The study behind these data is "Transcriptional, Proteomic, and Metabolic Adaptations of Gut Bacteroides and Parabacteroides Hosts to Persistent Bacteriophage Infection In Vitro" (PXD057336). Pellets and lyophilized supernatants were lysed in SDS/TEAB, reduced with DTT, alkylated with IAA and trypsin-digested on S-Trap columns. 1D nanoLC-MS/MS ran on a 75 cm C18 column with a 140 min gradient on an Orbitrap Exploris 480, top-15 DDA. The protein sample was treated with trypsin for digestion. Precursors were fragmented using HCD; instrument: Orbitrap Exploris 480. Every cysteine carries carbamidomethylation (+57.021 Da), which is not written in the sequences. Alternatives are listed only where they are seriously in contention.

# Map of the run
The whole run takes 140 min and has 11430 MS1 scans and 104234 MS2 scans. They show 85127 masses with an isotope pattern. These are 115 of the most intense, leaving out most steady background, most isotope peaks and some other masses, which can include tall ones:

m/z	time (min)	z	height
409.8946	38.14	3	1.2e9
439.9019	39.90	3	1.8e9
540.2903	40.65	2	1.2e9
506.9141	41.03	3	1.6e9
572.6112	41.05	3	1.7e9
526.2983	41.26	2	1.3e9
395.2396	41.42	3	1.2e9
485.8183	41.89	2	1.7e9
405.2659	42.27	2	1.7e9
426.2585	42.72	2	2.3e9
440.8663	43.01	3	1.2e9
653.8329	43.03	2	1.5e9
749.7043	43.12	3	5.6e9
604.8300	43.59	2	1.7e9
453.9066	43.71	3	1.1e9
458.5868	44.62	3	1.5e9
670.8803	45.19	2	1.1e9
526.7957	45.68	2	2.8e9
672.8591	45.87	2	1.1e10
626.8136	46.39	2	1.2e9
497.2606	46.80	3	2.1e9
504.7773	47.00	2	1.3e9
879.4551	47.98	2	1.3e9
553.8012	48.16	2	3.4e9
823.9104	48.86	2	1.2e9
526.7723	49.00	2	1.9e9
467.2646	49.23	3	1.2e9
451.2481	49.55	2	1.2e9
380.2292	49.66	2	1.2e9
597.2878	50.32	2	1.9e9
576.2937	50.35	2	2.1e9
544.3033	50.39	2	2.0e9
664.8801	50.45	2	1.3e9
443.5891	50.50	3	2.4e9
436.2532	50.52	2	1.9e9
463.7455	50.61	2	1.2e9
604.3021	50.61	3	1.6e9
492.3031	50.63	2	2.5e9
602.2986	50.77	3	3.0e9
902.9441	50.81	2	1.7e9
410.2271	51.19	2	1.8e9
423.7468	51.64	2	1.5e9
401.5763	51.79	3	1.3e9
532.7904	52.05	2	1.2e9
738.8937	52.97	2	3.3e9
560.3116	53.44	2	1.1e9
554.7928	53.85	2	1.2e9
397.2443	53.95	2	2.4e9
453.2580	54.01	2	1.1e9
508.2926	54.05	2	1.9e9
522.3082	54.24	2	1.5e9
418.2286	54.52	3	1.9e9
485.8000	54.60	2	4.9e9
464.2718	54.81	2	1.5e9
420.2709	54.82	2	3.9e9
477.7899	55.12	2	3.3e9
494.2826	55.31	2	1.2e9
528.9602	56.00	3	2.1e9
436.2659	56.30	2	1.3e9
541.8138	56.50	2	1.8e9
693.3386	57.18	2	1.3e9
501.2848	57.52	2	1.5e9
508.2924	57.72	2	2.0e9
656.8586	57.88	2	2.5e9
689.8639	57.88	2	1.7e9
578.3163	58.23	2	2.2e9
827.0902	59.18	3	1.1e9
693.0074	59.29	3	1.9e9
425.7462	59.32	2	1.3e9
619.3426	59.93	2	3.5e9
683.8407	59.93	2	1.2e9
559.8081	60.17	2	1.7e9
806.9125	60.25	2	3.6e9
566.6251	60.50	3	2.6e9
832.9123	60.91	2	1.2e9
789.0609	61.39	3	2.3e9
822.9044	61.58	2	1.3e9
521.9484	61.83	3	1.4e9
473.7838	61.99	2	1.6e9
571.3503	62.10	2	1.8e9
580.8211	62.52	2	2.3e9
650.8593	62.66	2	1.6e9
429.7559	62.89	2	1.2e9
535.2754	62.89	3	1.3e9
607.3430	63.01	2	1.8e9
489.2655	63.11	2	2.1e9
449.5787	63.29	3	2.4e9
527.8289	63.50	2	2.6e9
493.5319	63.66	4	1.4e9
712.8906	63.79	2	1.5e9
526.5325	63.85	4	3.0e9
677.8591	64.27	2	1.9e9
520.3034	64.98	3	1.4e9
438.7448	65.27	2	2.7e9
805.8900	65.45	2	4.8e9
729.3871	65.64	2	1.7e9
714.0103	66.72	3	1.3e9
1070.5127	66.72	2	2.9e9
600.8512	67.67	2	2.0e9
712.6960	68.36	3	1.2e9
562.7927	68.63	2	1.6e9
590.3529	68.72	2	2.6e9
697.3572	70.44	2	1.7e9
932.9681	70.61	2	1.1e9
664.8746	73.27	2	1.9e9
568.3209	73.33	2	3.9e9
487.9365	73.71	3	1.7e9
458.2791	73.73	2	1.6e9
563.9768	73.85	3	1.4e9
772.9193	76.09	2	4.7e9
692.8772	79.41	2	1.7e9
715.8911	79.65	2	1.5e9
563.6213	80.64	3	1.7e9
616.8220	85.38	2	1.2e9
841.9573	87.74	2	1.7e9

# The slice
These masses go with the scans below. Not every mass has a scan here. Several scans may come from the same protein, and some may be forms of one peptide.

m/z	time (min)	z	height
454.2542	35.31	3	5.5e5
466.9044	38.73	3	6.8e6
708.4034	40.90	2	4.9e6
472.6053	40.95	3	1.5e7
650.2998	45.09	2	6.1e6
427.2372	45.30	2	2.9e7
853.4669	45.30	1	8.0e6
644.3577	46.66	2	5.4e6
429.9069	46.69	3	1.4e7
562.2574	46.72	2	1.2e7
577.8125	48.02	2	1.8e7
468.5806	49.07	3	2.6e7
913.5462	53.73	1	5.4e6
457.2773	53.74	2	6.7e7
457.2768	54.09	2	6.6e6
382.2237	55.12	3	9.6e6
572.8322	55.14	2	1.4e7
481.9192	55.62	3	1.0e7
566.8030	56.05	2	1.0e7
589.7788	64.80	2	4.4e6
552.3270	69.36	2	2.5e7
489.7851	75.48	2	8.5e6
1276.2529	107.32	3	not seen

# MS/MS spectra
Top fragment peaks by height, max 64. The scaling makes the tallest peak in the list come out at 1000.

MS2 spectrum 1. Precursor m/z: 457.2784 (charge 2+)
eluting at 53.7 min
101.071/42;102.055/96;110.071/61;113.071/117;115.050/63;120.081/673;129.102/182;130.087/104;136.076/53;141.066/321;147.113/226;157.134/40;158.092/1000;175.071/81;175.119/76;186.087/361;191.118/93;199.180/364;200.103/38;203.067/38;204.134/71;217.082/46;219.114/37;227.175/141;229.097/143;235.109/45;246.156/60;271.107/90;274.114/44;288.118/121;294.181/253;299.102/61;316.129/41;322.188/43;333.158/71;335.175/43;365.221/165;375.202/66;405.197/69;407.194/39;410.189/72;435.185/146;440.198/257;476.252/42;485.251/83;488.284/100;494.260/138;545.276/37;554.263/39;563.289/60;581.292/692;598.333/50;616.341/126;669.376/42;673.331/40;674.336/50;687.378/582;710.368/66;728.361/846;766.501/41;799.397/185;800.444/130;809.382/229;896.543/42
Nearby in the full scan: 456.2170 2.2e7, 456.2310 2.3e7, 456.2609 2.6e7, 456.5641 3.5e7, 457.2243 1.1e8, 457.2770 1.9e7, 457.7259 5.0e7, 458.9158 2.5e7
Assigned peaks:
m/z 101.071: immonium Q
m/z 102.055: immonium E
m/z 158.092: y1-NH3
m/z 175.119: y1
m/z 199.180: a2
m/z 227.175: b2
m/z 246.156: y2
m/z 375.202: y3
m/z 488.284: y4
m/z 598.333: y5-H2O
m/z 616.341: y5
m/z 687.378: y6
ID: LLAQLEAR
Match confidence: 0.99
Competing matches: nothing close
Source protein: Membrane protein insertase YidC (yidC, A0A6N2SFE3, Bacteroides intestinalis)
Probable second peptide in the scan: NAFSEAFK (2+), giving y1 147.113, b2 186.087, y2 294.181, b3 333.158, y3 365.221, y4 494.260, y5 581.292, y6 728.361, y7 799.397

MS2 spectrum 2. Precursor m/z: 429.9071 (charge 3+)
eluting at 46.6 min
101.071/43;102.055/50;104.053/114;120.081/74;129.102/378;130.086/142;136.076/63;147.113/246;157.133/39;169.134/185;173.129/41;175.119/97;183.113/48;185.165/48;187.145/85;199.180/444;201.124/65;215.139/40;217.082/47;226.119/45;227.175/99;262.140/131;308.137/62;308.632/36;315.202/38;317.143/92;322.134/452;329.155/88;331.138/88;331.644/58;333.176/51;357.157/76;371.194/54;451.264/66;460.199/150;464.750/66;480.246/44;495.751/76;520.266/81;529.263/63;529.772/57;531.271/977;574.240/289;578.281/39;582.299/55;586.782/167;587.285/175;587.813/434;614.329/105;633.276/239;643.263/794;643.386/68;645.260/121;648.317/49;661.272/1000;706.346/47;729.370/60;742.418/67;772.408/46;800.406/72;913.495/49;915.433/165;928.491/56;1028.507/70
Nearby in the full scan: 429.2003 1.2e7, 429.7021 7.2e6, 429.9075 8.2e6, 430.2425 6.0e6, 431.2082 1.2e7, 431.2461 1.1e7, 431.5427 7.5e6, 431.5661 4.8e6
Assigned peaks:
m/z 101.071: immonium Q
m/z 102.055: immonium E
m/z 120.081: immonium F
m/z 129.102: y1-H2O
m/z 130.086: y1-NH3
m/z 147.113: y1
m/z 199.180: a2
m/z 227.175: b2
m/z 262.140: y2
m/z 333.176: y3
m/z 480.246: y4
m/z 495.751: y8 2+
m/z 531.271: y9 2+
m/z 587.813: y10 2+
m/z 706.346: y6
ID: LLAQRPEFADK
Match confidence: 0.99
Competing matches: nothing close
Source protein: Cysteine synthase (cysK1, A0A6N2VG96, Bacteroides intestinalis)
Probable second peptide in the scan: IDEGEKYYLR (3+), giving y1 175.119, y3 451.264, y4 614.329, y5 742.418, y7 928.491

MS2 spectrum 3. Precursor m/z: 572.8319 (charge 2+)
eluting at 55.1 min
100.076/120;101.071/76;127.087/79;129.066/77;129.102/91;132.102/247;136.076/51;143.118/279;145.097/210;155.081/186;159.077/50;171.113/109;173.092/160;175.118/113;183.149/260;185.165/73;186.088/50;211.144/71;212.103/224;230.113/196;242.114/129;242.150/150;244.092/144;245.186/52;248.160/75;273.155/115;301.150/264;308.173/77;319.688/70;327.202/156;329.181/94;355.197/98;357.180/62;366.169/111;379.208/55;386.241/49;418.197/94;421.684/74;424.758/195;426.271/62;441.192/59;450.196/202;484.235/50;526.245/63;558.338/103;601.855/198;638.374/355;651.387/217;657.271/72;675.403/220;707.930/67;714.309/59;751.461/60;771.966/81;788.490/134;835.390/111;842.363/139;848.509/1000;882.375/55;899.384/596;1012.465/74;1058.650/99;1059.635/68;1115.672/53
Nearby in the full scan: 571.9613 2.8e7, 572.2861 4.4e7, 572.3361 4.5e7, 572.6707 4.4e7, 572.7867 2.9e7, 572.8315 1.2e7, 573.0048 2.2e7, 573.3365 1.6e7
Assigned peaks:
m/z 101.071: a2
m/z 129.066: b2
m/z 129.102: y1-H2O
m/z 244.092: b3
m/z 248.160: y2
m/z 329.181: a4
m/z 357.180: b4
m/z 675.403: y6
m/z 788.490: y7
ID: GADLLGKLETK
Match confidence: 0.90
Competing matches: nothing close
Source protein: 4Fe-4S dicluster domain-containing protein (DWX27_06865, A0AAQ0RTP2, Bacteroides intestinalis)
Probable second peptide in the scan: VAHAM[+15.9949]MGQGII (2+), giving y1 132.102, b2 171.113, y2 245.186, b3 308.173, b4 379.208, b5 526.245, b7 714.309, b8 842.363, b9 899.384, b10 1012.465

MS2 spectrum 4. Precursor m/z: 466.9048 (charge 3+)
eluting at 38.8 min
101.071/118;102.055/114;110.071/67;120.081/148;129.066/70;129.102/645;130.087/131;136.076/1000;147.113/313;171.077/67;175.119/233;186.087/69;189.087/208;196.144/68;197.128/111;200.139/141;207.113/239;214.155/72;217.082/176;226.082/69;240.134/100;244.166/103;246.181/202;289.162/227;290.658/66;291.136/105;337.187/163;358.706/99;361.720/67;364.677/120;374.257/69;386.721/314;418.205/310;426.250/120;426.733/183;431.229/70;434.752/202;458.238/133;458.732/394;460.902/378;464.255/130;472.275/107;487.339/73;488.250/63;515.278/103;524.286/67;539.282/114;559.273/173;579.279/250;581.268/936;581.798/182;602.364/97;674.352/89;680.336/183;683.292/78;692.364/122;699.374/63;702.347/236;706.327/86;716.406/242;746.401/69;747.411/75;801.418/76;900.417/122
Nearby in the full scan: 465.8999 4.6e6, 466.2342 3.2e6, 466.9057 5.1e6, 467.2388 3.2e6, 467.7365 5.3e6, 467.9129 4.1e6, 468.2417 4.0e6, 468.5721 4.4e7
Assigned peaks:
m/z 101.071: a1
m/z 102.055: immonium E
m/z 136.076: immonium Y
m/z 175.119: y1
m/z 214.155: a2
m/z 289.162: y2
m/z 291.136: y4 2+
m/z 418.205: y3
m/z 460.902: prec-H2O 3+
m/z 539.282: b5-NH3
m/z 579.279: y9 2+
m/z 581.268: y4
m/z 680.336: y5
m/z 702.347: b6-NH3
m/z 801.418: b7-NH3
m/z 900.417: y7
ID: QIEKGYVYENR
Match confidence: 0.99
Competing matches: nothing close
Source protein: Membrane protein insertase YidC (yidC, A0A6N2SFE3, Bacteroides intestinalis)

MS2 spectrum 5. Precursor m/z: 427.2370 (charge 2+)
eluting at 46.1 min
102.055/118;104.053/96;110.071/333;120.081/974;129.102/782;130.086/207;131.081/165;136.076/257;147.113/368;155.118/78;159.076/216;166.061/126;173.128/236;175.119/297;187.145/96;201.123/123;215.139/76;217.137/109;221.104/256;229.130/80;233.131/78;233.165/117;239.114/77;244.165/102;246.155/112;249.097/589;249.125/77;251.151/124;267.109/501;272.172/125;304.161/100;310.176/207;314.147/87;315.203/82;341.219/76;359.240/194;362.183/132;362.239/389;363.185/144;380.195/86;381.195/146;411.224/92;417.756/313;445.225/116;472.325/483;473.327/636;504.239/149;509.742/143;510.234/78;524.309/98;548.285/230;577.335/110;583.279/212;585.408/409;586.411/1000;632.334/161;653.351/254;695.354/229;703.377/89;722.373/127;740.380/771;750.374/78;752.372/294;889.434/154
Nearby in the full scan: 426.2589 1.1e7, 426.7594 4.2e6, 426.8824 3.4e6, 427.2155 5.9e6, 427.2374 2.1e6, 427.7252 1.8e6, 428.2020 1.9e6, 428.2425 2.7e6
Assigned peaks:
m/z 102.055: immonium E
m/z 129.102: y1-H2O
m/z 130.086: y1-NH3
m/z 136.076: immonium Y
m/z 147.113: y1
m/z 173.128: a2
m/z 201.123: b2
m/z 310.176: y2
m/z 362.183: y6-NH3 2+
m/z 411.224: y3
m/z 524.309: y4
m/z 653.351: y5
m/z 722.373: y6-H2O
m/z 740.380: y6
ID: LSELTYK
Match confidence: 0.99
Competing matches: nothing close
Source protein: Membrane protein insertase YidC (yidC, A0A6N2SFE3, Bacteroides intestinalis)
Probable second peptide in the scan: EHILLAR (2+), giving y1 175.119, y2 246.155, b2 267.109, y3 359.240, b3 380.195, y4 472.325, y5 585.408

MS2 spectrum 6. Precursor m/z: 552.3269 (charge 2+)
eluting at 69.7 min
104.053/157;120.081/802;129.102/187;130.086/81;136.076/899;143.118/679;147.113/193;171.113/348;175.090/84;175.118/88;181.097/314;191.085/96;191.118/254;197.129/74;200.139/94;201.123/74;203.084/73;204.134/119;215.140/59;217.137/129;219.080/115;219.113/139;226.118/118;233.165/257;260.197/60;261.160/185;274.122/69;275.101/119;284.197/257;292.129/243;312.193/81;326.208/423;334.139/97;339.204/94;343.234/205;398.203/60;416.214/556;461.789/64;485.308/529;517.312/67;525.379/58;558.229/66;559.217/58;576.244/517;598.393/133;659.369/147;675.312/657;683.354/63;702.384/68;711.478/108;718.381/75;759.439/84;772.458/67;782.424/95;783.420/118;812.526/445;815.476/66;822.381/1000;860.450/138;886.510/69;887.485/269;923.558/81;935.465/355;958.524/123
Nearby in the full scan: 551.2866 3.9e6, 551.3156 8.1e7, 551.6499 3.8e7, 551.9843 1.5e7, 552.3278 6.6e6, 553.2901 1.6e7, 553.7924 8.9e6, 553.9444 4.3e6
Assigned peaks:
m/z 129.102: y1-H2O
m/z 130.086: y1-NH3
m/z 136.076: immonium Y
m/z 147.113: y1
m/z 260.197: y2
m/z 274.122: b2-H2O
m/z 275.101: b2-NH3
m/z 292.129: b2
m/z 339.204: internal LPQ
m/z 461.789: y8-H2O 2+
m/z 485.308: y4
m/z 598.393: y5
m/z 711.478: y6
m/z 812.526: y7
m/z 923.558: y8-NH3
ID: YQTLLPQIK
Match confidence: 0.99
Competing matches: nothing close
Source protein: Free methionine-R-sulfoxide reductase (msrC, A0A6N2WIT3, Bacteroides intestinalis)
Probable second peptide in the scan: GIIFVCPDGK (2+), giving b2 171.113, y2 204.134, b3 284.197, y4 416.214, y5 576.244, y6 675.312, y7 822.381, y8 935.465

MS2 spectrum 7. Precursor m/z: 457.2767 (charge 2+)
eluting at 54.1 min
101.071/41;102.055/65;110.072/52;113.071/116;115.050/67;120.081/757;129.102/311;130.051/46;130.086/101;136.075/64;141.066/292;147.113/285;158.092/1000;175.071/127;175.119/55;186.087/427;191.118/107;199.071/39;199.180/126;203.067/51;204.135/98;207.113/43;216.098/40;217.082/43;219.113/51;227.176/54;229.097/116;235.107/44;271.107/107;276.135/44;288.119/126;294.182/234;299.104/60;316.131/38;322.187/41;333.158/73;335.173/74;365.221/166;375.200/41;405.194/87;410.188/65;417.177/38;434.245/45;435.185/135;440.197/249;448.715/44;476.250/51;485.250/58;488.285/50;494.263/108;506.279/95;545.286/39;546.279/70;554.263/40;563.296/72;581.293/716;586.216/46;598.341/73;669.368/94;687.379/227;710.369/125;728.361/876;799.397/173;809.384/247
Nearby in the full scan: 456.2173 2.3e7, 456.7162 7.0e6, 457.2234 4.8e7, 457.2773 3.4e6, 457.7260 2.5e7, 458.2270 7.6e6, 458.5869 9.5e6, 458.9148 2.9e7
The same precursor as scan 1 and at about the same time. Shared peaks include that scan's b2, y1, y3, y4 and y6.
Assigned peaks:
m/z 101.071: immonium Q
m/z 102.055: immonium E
m/z 158.092: y1-NH3
m/z 175.119: y1
m/z 199.180: a2
m/z 227.176: b2
m/z 375.200: y3
m/z 488.285: y4
m/z 669.368: y6-H2O
m/z 687.379: y6
ID: LLAQLEAR
Match confidence: 0.95
Competing matches: nothing close
Source protein: Membrane protein insertase YidC (yidC, A0A6N2SFE3, Bacteroides intestinalis)
Probable second peptide in the scan: NAFSEAFK (2+), giving y1 147.113, b2 186.087, y2 294.182, b3 333.158, y3 365.221, y4 494.263, y5 581.293, y6 728.361, y7 799.397

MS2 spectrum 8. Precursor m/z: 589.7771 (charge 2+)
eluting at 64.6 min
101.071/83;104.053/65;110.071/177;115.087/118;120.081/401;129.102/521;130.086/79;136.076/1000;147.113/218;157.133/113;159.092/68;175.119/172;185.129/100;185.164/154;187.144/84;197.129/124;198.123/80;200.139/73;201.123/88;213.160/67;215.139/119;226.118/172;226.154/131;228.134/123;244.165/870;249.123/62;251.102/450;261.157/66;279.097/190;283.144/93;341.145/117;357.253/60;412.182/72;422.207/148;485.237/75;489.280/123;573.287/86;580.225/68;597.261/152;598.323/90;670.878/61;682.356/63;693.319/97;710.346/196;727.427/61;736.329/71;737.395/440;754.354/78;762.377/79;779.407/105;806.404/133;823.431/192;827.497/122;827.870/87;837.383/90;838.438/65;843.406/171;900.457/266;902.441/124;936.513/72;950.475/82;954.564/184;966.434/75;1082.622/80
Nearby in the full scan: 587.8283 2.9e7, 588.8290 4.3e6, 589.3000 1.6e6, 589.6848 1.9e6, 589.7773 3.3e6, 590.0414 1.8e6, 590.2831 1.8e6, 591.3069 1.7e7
Assigned peaks:
m/z 120.081: immonium F
m/z 136.076: immonium Y
m/z 175.119: y1
m/z 251.102: a2
m/z 279.097: b2
m/z 489.280: y4
m/z 737.395: y6
m/z 900.457: y7
ID: DYYFTTVNR
Match confidence: 0.70
Competing matches: nothing close
Source protein: Membrane protein insertase YidC (yidC, A0A6N2SFE3, Bacteroides intestinalis), if the peptide is right

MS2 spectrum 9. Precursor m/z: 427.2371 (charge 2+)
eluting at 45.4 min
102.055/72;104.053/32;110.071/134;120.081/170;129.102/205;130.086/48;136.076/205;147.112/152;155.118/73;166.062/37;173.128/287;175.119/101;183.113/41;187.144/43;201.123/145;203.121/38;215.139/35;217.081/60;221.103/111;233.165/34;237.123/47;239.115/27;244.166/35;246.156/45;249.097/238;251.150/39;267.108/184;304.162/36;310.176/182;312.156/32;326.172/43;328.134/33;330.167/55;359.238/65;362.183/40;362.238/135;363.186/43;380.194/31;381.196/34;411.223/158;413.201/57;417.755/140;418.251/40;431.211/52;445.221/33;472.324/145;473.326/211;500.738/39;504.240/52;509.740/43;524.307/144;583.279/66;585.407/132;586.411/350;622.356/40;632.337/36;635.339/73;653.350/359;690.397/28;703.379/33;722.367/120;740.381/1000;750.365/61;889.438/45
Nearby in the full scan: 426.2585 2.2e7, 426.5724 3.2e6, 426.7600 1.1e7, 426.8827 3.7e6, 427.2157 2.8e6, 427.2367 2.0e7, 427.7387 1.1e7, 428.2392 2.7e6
The same precursor as scan 5. The peaks in common include scan 5's b2, y1, y2, y3, y4, y5 and y6.
Assigned peaks:
m/z 102.055: immonium E
m/z 129.102: y1-H2O
m/z 130.086: y1-NH3
m/z 136.076: immonium Y
m/z 147.112: y1
m/z 173.128: a2
m/z 183.113: b2-H2O
m/z 187.144: internal LT-CO
m/z 201.123: b2
m/z 215.139: internal LT
m/z 217.081: internal SE
m/z 310.176: y2
m/z 312.156: b3-H2O
m/z 330.167: b3
m/z 362.183: y6-NH3 2+
m/z 411.223: y3
m/z 431.211: internal SELT
m/z 524.307: y4
m/z 635.339: y5-H2O
m/z 653.350: y5
m/z 722.367: y6-H2O
m/z 740.381: y6
ID: LSELTYK
Match confidence: 0.99
Competing matches: nothing close
Source protein: Membrane protein insertase YidC (yidC, A0A6N2SFE3, Bacteroides intestinalis)
Probable second peptide in the scan: EHILLAR (2+), giving y1 175.119, y2 246.156, b2 267.108, y3 359.238, b3 380.194, y4 472.324, y5 585.407

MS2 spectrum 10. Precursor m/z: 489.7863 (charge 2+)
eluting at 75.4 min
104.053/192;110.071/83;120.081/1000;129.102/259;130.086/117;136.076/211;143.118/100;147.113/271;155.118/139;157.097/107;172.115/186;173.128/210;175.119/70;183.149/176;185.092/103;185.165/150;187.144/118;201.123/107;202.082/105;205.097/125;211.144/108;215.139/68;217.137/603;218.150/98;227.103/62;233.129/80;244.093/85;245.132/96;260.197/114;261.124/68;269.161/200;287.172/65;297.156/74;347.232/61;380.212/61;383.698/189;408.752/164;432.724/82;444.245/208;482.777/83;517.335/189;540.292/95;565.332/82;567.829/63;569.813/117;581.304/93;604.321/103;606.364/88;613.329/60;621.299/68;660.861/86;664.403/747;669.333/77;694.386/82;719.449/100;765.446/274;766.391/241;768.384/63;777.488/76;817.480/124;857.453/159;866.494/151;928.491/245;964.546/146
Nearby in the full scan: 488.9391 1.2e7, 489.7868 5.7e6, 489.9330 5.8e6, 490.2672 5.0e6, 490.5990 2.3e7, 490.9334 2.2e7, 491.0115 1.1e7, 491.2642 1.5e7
Assigned peaks:
m/z 120.081: immonium F
m/z 129.102: y1-H2O
m/z 130.086: y1-NH3
m/z 147.113: y1
m/z 202.082: b3
m/z 260.197: y2
m/z 297.156: b4-H2O
m/z 517.335: y5
m/z 664.403: y6
m/z 777.488: y7
ID: GGSIFSAVLK
Match confidence: 0.99
Competing matches: nothing close
Source protein: Membrane protein insertase YidC (yidC, A0A6N2SFE3, Bacteroides intestinalis)
Probable second peptide in the scan: MISPLAYIHPEAK (3+), giving y2 218.150, b2 245.132, y4 444.245, y5 581.304, y6 694.386, y7 857.453, y8 928.491

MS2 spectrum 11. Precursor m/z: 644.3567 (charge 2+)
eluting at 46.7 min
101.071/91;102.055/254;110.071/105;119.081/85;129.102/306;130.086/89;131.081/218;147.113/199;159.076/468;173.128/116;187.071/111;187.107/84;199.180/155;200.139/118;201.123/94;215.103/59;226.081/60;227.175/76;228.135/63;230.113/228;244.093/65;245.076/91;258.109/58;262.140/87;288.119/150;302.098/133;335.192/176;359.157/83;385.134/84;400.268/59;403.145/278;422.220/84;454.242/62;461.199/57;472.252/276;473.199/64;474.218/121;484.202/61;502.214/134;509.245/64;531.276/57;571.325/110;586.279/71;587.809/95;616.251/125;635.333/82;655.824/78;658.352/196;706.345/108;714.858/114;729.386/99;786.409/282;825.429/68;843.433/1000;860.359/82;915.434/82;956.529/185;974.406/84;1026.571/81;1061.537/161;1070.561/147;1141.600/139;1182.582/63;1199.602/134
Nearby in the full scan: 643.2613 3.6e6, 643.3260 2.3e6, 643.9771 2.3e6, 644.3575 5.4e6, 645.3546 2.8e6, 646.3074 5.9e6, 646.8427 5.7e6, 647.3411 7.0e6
The same neutral mass as scan 2, at another charge and at about the same time. Recurring here: scan 2's b2, y1, y2, y6, y9 2+ and y10 2+.
Assigned peaks:
m/z 101.071: immonium Q
m/z 102.055: immonium E
m/z 129.102: y1-H2O
m/z 130.086: y1-NH3
m/z 147.113: y1
m/z 199.180: a2
m/z 227.175: b2
m/z 262.140: y2
m/z 531.276: y9 2+
m/z 587.809: y10 2+
m/z 706.345: y6
m/z 1026.571: b9
m/z 1061.537: y9
m/z 1141.600: b10
ID: LLAQRPEFADK
Match confidence: 0.90
Competing matches: nothing close
Source protein: Cysteine synthase (cysK1, A0A6N2VG96, Bacteroides intestinalis)

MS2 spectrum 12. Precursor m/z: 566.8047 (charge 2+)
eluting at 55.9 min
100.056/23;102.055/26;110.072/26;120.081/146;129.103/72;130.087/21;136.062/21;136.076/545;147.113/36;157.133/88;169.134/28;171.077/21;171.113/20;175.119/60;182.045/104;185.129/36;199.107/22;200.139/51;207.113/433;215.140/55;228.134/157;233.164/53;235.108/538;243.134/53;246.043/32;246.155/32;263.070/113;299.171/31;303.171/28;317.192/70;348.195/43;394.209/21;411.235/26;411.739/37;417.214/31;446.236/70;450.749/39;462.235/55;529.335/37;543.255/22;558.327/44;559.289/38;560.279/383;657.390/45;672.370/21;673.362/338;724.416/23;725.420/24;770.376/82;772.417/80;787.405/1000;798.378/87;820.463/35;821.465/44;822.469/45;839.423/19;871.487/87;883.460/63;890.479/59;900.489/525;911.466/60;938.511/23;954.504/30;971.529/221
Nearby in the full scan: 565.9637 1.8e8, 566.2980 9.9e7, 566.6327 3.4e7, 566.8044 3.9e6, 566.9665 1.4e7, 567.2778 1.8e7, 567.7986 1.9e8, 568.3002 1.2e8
Assigned peaks:
m/z 102.055: immonium E
m/z 120.081: immonium F
m/z 129.103: y1-H2O
m/z 130.087: y1-NH3
m/z 147.113: y1
m/z 215.140: a2
m/z 243.134: b2
m/z 558.327: y6
m/z 672.370: y7
m/z 890.479: y9
ID: LEAFNPAGSVK
Match confidence: 0.90
Competing matches: nothing close
Source protein: Cysteine synthase (cysK1, A0A6N2VG96, Bacteroides intestinalis)
Probable second peptide in the scan: YAINLNEAAR (2+), giving y1 175.119, b2 235.108, y2 246.155, y3 317.192, b3 348.195, y4 446.236, b4 462.235, y5 560.279, y6 673.362, y7 787.405, y8 900.489, y9 971.529

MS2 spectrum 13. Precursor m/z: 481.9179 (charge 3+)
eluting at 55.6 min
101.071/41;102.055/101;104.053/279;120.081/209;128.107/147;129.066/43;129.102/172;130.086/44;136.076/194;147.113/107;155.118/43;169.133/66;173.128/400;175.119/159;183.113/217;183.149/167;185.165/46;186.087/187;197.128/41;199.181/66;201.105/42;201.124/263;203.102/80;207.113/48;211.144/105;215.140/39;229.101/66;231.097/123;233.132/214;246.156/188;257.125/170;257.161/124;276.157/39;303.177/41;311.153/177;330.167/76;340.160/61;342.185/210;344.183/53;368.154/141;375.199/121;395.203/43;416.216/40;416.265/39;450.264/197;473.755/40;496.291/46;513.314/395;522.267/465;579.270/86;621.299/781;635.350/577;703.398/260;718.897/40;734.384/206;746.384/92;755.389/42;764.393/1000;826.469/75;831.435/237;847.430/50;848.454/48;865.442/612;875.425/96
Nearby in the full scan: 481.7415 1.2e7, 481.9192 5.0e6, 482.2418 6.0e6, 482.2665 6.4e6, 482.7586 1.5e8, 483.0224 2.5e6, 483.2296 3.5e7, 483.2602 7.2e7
Assigned peaks: nothing assigned
ID: not identified
Seems to contain ions of: VTELFEAR (2+), giving y1 175.119, b2 201.124, y2 246.156, b3 330.167, y3 375.199, y4 522.267, y5 635.350, y6 764.393, y7 865.442

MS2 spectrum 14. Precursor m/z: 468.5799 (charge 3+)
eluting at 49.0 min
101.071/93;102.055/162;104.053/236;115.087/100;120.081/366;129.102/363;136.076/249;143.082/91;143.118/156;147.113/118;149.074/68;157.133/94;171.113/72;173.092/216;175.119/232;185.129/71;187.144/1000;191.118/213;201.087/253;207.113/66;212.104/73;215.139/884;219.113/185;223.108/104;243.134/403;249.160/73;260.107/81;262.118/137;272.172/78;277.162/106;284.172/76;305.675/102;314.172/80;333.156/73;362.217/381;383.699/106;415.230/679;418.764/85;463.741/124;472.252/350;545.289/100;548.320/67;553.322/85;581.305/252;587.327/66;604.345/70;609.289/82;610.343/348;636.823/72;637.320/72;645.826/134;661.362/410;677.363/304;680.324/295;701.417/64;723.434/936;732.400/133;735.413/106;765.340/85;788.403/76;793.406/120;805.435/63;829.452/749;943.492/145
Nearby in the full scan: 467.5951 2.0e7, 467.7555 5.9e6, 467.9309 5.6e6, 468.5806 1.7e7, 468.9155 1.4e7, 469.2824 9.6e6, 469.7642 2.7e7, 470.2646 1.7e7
Compared with scan 12, the neutral mass is about 271.12 Da heavier. The peaks in common include scan 12's b2. Shifted by that mass: that scan's y6 to 829.452 (y8 here), y7 to 943.492 (y9 here).
Assigned peaks:
m/z 102.055: immonium E
m/z 120.081: immonium F
m/z 175.119: y1
m/z 215.139: a2
m/z 243.134: b2
m/z 314.172: b3
m/z 333.156: internal AFN
m/z 415.230: y8 2+
m/z 463.741: y9-NH3 2+
m/z 472.252: y9 2+
m/z 581.305: y11 2+
m/z 604.345: y5
m/z 636.823: y12-H2O 2+
m/z 637.320: y12-H2O 2+ 13C
m/z 645.826: y12 2+
m/z 661.362: y6
m/z 732.400: y7
m/z 829.452: y8
m/z 943.492: y9
ID: LEAFNPAGSVKDR
Match confidence: 0.99
Competing matches: nothing close
Source protein: Cysteine synthase (cysK1, A0A6N2VG96, Bacteroides intestinalis)

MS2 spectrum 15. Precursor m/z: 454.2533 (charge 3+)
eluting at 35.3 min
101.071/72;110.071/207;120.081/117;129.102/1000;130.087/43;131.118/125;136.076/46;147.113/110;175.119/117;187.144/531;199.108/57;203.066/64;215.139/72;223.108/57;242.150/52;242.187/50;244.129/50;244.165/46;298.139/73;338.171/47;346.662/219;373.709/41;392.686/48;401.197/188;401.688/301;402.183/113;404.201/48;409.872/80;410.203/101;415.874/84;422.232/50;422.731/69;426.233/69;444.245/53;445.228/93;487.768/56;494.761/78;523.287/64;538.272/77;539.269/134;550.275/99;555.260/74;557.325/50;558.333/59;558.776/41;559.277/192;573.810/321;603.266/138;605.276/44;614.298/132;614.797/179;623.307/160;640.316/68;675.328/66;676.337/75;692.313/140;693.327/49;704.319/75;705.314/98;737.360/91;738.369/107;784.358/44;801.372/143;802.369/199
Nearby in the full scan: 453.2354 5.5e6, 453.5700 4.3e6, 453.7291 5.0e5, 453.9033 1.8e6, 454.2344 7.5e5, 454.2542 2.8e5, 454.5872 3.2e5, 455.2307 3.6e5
Assigned peaks:
m/z 129.102: y1-H2O
m/z 130.087: y1-NH3
m/z 147.113: y1
m/z 187.144: a2
m/z 215.139: b2
m/z 373.709: y6 2+
m/z 487.768: y8 2+
m/z 523.287: y9 2+
m/z 573.810: y10 2+
ID: TLTALDKGREEK
Match confidence: 0.90
Competing matches: nothing close
Source protein: a variant or close relative of Membrane protein insertase YidC (yidC, A0A6N2SFE3, Bacteroides intestinalis)
Probable second peptide in the scan: IKDSLPTGSM[+15.9949]HR (3+), giving y1 175.119, b2 242.187, b4 444.245, y5 603.266, y6 704.319, y7 801.372

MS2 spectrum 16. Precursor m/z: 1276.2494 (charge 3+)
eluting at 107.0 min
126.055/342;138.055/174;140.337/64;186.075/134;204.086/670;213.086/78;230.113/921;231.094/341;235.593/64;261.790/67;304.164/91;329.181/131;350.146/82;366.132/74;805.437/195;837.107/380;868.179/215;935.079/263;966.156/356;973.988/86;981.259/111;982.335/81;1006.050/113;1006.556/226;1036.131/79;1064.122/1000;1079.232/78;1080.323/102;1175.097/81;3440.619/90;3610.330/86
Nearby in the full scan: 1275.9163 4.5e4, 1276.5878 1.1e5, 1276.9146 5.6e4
Assigned peaks: nothing assigned
ID: none found

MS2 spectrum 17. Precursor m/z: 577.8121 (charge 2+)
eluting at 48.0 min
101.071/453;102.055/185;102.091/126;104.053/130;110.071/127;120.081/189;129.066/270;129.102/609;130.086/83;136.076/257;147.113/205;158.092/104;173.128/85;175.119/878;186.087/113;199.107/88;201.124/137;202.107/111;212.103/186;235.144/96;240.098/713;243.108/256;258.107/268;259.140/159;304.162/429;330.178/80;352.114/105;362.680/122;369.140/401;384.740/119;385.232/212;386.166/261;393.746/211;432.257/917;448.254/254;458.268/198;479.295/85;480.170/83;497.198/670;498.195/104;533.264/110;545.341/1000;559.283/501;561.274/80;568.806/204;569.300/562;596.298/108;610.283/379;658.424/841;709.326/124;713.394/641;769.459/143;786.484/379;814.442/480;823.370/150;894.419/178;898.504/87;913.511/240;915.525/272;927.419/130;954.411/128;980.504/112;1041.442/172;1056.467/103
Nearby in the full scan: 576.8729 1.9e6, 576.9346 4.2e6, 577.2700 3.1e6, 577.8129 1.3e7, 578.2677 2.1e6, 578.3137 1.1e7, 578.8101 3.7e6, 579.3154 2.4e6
Assigned peaks:
m/z 101.071: immonium Q
m/z 102.055: immonium E
m/z 158.092: y1-NH3
m/z 175.119: y1
m/z 212.103: a2
m/z 240.098: b2
m/z 258.107: internal QE
m/z 304.162: y2
m/z 352.114: b3-NH3
m/z 369.140: b3
m/z 384.740: y6-H2O 2+
m/z 385.232: y6-NH3 2+
m/z 386.166: internal QEQ
m/z 393.746: y6 2+
m/z 432.257: y3
m/z 458.268: y7 2+
m/z 480.170: b4-NH3
m/z 497.198: b4
m/z 545.341: y4
m/z 568.806: prec-H2O 2+
m/z 569.300: prec-NH3 2+
m/z 610.283: b5
m/z 658.424: y5
m/z 769.459: y6-NH3
m/z 786.484: y6
m/z 898.504: y7-NH3
m/z 915.525: y7
m/z 980.504: b8
ID: [-17.0265]-QQEQLLKER
Match confidence: 0.99
Competing matches: nothing close
Source protein: Membrane protein insertase YidC (yidC, A0A6N2SFE3, Bacteroides intestinalis)
Probable second peptide in the scan: GGQVTPNVIDR (2+), giving b3 243.108, y6 713.394, y7 814.442, y8 913.511

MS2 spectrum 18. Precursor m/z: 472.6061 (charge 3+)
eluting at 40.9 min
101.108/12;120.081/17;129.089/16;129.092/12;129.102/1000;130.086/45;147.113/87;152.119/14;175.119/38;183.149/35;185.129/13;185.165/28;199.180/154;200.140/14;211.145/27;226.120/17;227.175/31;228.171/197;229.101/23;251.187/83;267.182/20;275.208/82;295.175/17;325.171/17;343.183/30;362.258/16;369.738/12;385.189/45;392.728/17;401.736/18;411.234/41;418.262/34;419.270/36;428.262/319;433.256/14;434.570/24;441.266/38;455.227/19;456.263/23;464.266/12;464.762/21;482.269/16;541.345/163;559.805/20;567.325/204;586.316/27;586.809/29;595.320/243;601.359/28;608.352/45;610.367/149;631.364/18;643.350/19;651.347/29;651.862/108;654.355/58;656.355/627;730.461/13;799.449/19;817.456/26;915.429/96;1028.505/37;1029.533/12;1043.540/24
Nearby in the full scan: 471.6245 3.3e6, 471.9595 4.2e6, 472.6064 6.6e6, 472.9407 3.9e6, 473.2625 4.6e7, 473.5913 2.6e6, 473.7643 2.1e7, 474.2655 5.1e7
Compared with scan 2, the neutral mass is about 128.10 Da heavier. Shared peaks include that scan's b2 and y1. Moved by the same mass, divided by the ion's charge: that scan's y8 2+ to 559.805 (y9 2+ here), y9 2+ to 595.320 (y10 2+ here), y10 2+ to 651.862 (y11 2+ here).
Assigned peaks:
m/z 101.108: immonium K
m/z 120.081: immonium F
m/z 129.102: y1-H2O
m/z 130.086: y1-NH3
m/z 147.113: y1
m/z 199.180: a2
m/z 227.175: b2
m/z 275.208: y2
m/z 559.805: y9 2+
m/z 586.316: y10-H2O 2+
m/z 586.809: y10-NH3 2+
m/z 595.320: y10 2+
m/z 643.350: y11-NH3 2+
m/z 651.862: y11 2+
ID: LLAQRPEFADKK
Match confidence: 0.99
Competing matches: nothing close
Source protein: Cysteine synthase (cysK1, A0A6N2VG96, Bacteroides intestinalis)

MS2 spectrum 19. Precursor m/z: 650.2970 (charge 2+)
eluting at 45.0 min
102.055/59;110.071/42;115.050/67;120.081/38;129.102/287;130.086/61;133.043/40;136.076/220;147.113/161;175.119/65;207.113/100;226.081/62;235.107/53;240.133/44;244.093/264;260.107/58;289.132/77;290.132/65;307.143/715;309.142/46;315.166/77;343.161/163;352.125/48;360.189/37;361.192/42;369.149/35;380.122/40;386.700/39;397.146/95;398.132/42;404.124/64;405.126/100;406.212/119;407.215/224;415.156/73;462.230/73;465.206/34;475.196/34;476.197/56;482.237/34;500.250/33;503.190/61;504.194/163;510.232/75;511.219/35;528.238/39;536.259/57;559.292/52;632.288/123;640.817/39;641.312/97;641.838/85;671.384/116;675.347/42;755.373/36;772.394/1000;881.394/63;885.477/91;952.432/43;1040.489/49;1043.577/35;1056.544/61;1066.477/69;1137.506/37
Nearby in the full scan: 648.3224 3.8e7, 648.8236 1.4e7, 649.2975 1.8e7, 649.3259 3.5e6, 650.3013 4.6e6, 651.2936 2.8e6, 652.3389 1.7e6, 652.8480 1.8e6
Assigned peaks: nothing assigned
ID: none found

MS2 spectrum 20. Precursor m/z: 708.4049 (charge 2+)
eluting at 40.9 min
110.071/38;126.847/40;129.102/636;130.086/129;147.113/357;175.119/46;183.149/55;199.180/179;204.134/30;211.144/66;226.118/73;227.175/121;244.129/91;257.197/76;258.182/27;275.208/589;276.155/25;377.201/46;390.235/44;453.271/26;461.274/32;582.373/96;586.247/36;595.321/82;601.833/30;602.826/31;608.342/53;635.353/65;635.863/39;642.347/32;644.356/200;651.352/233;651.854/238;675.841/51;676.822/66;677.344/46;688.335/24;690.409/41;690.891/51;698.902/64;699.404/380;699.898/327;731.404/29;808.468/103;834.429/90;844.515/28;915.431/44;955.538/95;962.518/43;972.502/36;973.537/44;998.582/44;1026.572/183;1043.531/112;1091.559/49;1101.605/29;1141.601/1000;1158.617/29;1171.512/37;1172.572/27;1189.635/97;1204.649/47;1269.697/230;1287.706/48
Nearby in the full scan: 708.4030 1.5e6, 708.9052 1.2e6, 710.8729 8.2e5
The same neutral mass as scan 18, in a different charge state and at about the same time. Recurring here: scan 18's b2, y1, y2 and y10 2+.
Assigned peaks:
m/z 129.102: y1-H2O
m/z 130.086: y1-NH3
m/z 147.113: y1
m/z 199.180: a2
m/z 227.175: b2
m/z 244.129: internal DK
m/z 257.197: y2-H2O
m/z 258.182: y2-NH3
m/z 275.208: y2
m/z 390.235: y3
m/z 461.274: y4
m/z 582.373: b5
m/z 595.321: y10 2+
m/z 608.342: y5
m/z 635.353: b11 2+
m/z 688.335: internal PEFADK
m/z 699.404: prec-H2O 2+
m/z 699.898: prec-NH3 2+
m/z 808.468: b7
m/z 834.429: y7
m/z 955.538: b8
m/z 998.582: a9
m/z 1026.572: b9
m/z 1141.601: b10
m/z 1189.635: y10
m/z 1269.697: b11
ID: LLAQRPEFADKK
Match confidence: 0.99
Competing matches: nothing close
Source protein: Cysteine synthase (cysK1, A0A6N2VG96, Bacteroides intestinalis)

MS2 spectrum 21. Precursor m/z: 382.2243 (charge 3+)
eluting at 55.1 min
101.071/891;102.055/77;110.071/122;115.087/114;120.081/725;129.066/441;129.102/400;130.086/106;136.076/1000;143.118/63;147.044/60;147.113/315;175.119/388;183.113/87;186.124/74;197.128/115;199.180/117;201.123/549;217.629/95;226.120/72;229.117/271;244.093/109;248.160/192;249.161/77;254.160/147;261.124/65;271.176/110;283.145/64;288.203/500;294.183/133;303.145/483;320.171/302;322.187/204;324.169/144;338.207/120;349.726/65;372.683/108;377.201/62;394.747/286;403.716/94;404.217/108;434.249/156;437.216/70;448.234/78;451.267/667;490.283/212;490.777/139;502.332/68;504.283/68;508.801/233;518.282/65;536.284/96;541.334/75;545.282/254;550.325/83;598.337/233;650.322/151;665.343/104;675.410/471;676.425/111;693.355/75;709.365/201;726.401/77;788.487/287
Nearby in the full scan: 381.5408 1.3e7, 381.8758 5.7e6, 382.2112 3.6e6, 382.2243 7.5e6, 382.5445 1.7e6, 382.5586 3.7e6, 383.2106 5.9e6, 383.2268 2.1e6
Same neutral mass as scan 3, at another charge and at about the same time. The peaks in common include scan 3's b2, b3, y2, y6 and y7.
Assigned peaks:
m/z 101.071: a2
m/z 102.055: immonium E
m/z 129.066: b2
m/z 129.102: y1-H2O
m/z 130.086: y1-NH3
m/z 147.113: y1
m/z 244.093: b3
m/z 248.160: y2
m/z 338.207: y6 2+
m/z 377.201: y3
m/z 394.747: y7 2+
m/z 490.283: y4
m/z 490.777: b10-H2O 2+
m/z 508.801: y9 2+
m/z 675.410: y6
m/z 788.487: y7
ID: GADLLGKLETK
Match confidence: 0.99
Competing matches: nothing close
Source protein: 4Fe-4S dicluster domain-containing protein (DWX27_06865, A0AAQ0RTP2, Bacteroides intestinalis)

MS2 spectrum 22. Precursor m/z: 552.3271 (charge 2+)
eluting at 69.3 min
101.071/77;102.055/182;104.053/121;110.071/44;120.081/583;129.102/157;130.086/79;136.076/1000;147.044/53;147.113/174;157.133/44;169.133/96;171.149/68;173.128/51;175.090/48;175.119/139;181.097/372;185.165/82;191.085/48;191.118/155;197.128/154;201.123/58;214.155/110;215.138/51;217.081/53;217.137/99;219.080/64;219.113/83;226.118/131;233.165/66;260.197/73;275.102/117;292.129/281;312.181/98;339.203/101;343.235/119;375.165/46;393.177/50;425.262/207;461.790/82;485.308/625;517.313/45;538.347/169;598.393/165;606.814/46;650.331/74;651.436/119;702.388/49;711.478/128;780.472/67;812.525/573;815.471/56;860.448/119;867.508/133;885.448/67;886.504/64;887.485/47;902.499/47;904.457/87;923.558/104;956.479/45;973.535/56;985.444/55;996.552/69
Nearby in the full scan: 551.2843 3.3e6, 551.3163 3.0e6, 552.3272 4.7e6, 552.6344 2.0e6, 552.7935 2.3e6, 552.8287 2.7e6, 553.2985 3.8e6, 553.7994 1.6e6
Same precursor as scan 6 and at about the same time. Recurring here: that scan's b2, y1, y2, y4, y5, y6 and y7.
Assigned peaks:
m/z 101.071: immonium Q
m/z 129.102: y1-H2O
m/z 130.086: y1-NH3
m/z 136.076: immonium Y
m/z 147.113: y1
m/z 197.128: internal TL-H2O
m/z 215.138: internal TL
m/z 226.118: internal PQ
m/z 260.197: y2
m/z 275.102: b2-NH3
m/z 292.129: b2
m/z 339.203: internal LPQ
m/z 375.165: b3-H2O
m/z 393.177: b3
m/z 461.790: y8-H2O 2+
m/z 485.308: y4
m/z 598.393: y5
m/z 711.478: y6
m/z 812.525: y7
m/z 923.558: y8-NH3
ID: YQTLLPQIK
Match confidence: 0.99
Competing matches: nothing close
Source protein: Free methionine-R-sulfoxide reductase (msrC, A0A6N2WIT3, Bacteroides intestinalis)

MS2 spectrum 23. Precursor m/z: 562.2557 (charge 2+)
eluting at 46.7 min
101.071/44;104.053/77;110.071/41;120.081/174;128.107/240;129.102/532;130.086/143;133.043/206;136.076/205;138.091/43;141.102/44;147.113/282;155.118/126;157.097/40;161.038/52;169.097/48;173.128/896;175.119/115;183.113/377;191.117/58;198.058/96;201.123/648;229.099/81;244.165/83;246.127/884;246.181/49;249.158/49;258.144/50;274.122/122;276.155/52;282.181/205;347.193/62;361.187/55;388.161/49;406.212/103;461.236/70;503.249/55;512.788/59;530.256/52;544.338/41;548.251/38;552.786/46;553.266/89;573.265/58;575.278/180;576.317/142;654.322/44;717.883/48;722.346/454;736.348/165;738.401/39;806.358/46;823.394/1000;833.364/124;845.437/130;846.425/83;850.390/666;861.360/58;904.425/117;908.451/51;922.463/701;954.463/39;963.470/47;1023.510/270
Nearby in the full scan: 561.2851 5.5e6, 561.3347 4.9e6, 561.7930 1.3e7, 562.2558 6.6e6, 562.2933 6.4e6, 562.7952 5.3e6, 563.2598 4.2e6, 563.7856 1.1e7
Assigned peaks:
m/z 129.102: y1-H2O
m/z 130.086: y1-NH3
m/z 133.043: a1
m/z 147.113: y1
m/z 246.127: a2
m/z 246.181: y2
m/z 274.122: b2
m/z 388.161: b3
m/z 406.212: y3
m/z 576.317: y5
m/z 736.348: y6
m/z 833.364: y7-NH3
m/z 850.390: y7
m/z 963.470: y8
ID: CINCGLCVK
Match confidence: 0.99
Competing matches: nothing close
Source protein: 4Fe-4S dicluster domain-containing protein (DWX27_06865, A0AAQ0RTP2, Bacteroides intestinalis)
Probable second peptide in the scan: VTVTFNNAEK (2+), giving b2 201.123, y2 276.155, y3 347.193, y4 461.236, y5 575.278, y6 722.346, y7 823.394, y8 922.463, y9 1023.510

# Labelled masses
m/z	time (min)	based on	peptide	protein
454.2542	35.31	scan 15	TLTALDKGREEK	a variant or close relative of yidC
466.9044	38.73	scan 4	QIEKGYVYENR	yidC
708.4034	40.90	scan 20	LLAQRPEFADKK	cysK1
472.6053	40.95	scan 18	LLAQRPEFADKK	cysK1
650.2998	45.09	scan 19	unassigned	-
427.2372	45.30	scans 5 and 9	LSELTYK	yidC
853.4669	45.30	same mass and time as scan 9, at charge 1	LSELTYK	yidC
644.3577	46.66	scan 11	LLAQRPEFADK	cysK1
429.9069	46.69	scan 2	LLAQRPEFADK	cysK1
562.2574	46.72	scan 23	CINCGLCVK	4Fe-4S dicluster domain-containing protein (A0AAQ0RTP2)
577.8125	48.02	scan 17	[-17.0265]-QQEQLLKER	yidC
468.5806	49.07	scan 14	LEAFNPAGSVKDR	cysK1
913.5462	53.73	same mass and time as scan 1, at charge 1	LLAQLEAR	yidC
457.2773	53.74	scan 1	LLAQLEAR	yidC
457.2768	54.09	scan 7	LLAQLEAR	yidC
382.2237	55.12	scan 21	GADLLGKLETK	4Fe-4S dicluster domain-containing protein (A0AAQ0RTP2)
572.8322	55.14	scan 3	GADLLGKLETK	4Fe-4S dicluster domain-containing protein (A0AAQ0RTP2)
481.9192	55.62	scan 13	unassigned	-
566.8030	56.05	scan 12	LEAFNPAGSVK	cysK1
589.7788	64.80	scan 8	DYYFTTVNR (uncertain)	yidC, if the peptide is right
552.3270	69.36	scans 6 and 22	YQTLLPQIK	msrC
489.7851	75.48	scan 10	GGSIFSAVLK	yidC
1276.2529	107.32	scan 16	unassigned	-

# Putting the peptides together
- Scans 1, 4, 5, 7, 9, 10, 15 and 17: 6 peptides of Membrane protein insertase YidC (yidC, A0A6N2SFE3, Bacteroides intestinalis) or of its close relatives. Scan 8 may belong here too.
- Scans 2, 11, 12, 14, 18 and 20: 4 peptides of Cysteine synthase (cysK1, A0A6N2VG96, Bacteroides intestinalis). These scans cover residues 37-49 and 279-290 of its 316 residues.
- Scans 3, 21 and 23: 2 peptides of 4Fe-4S dicluster domain-containing protein (DWX27_06865, A0AAQ0RTP2, Bacteroides intestinalis). These scans cover residues 52-60 and 313-323 of its 411 residues.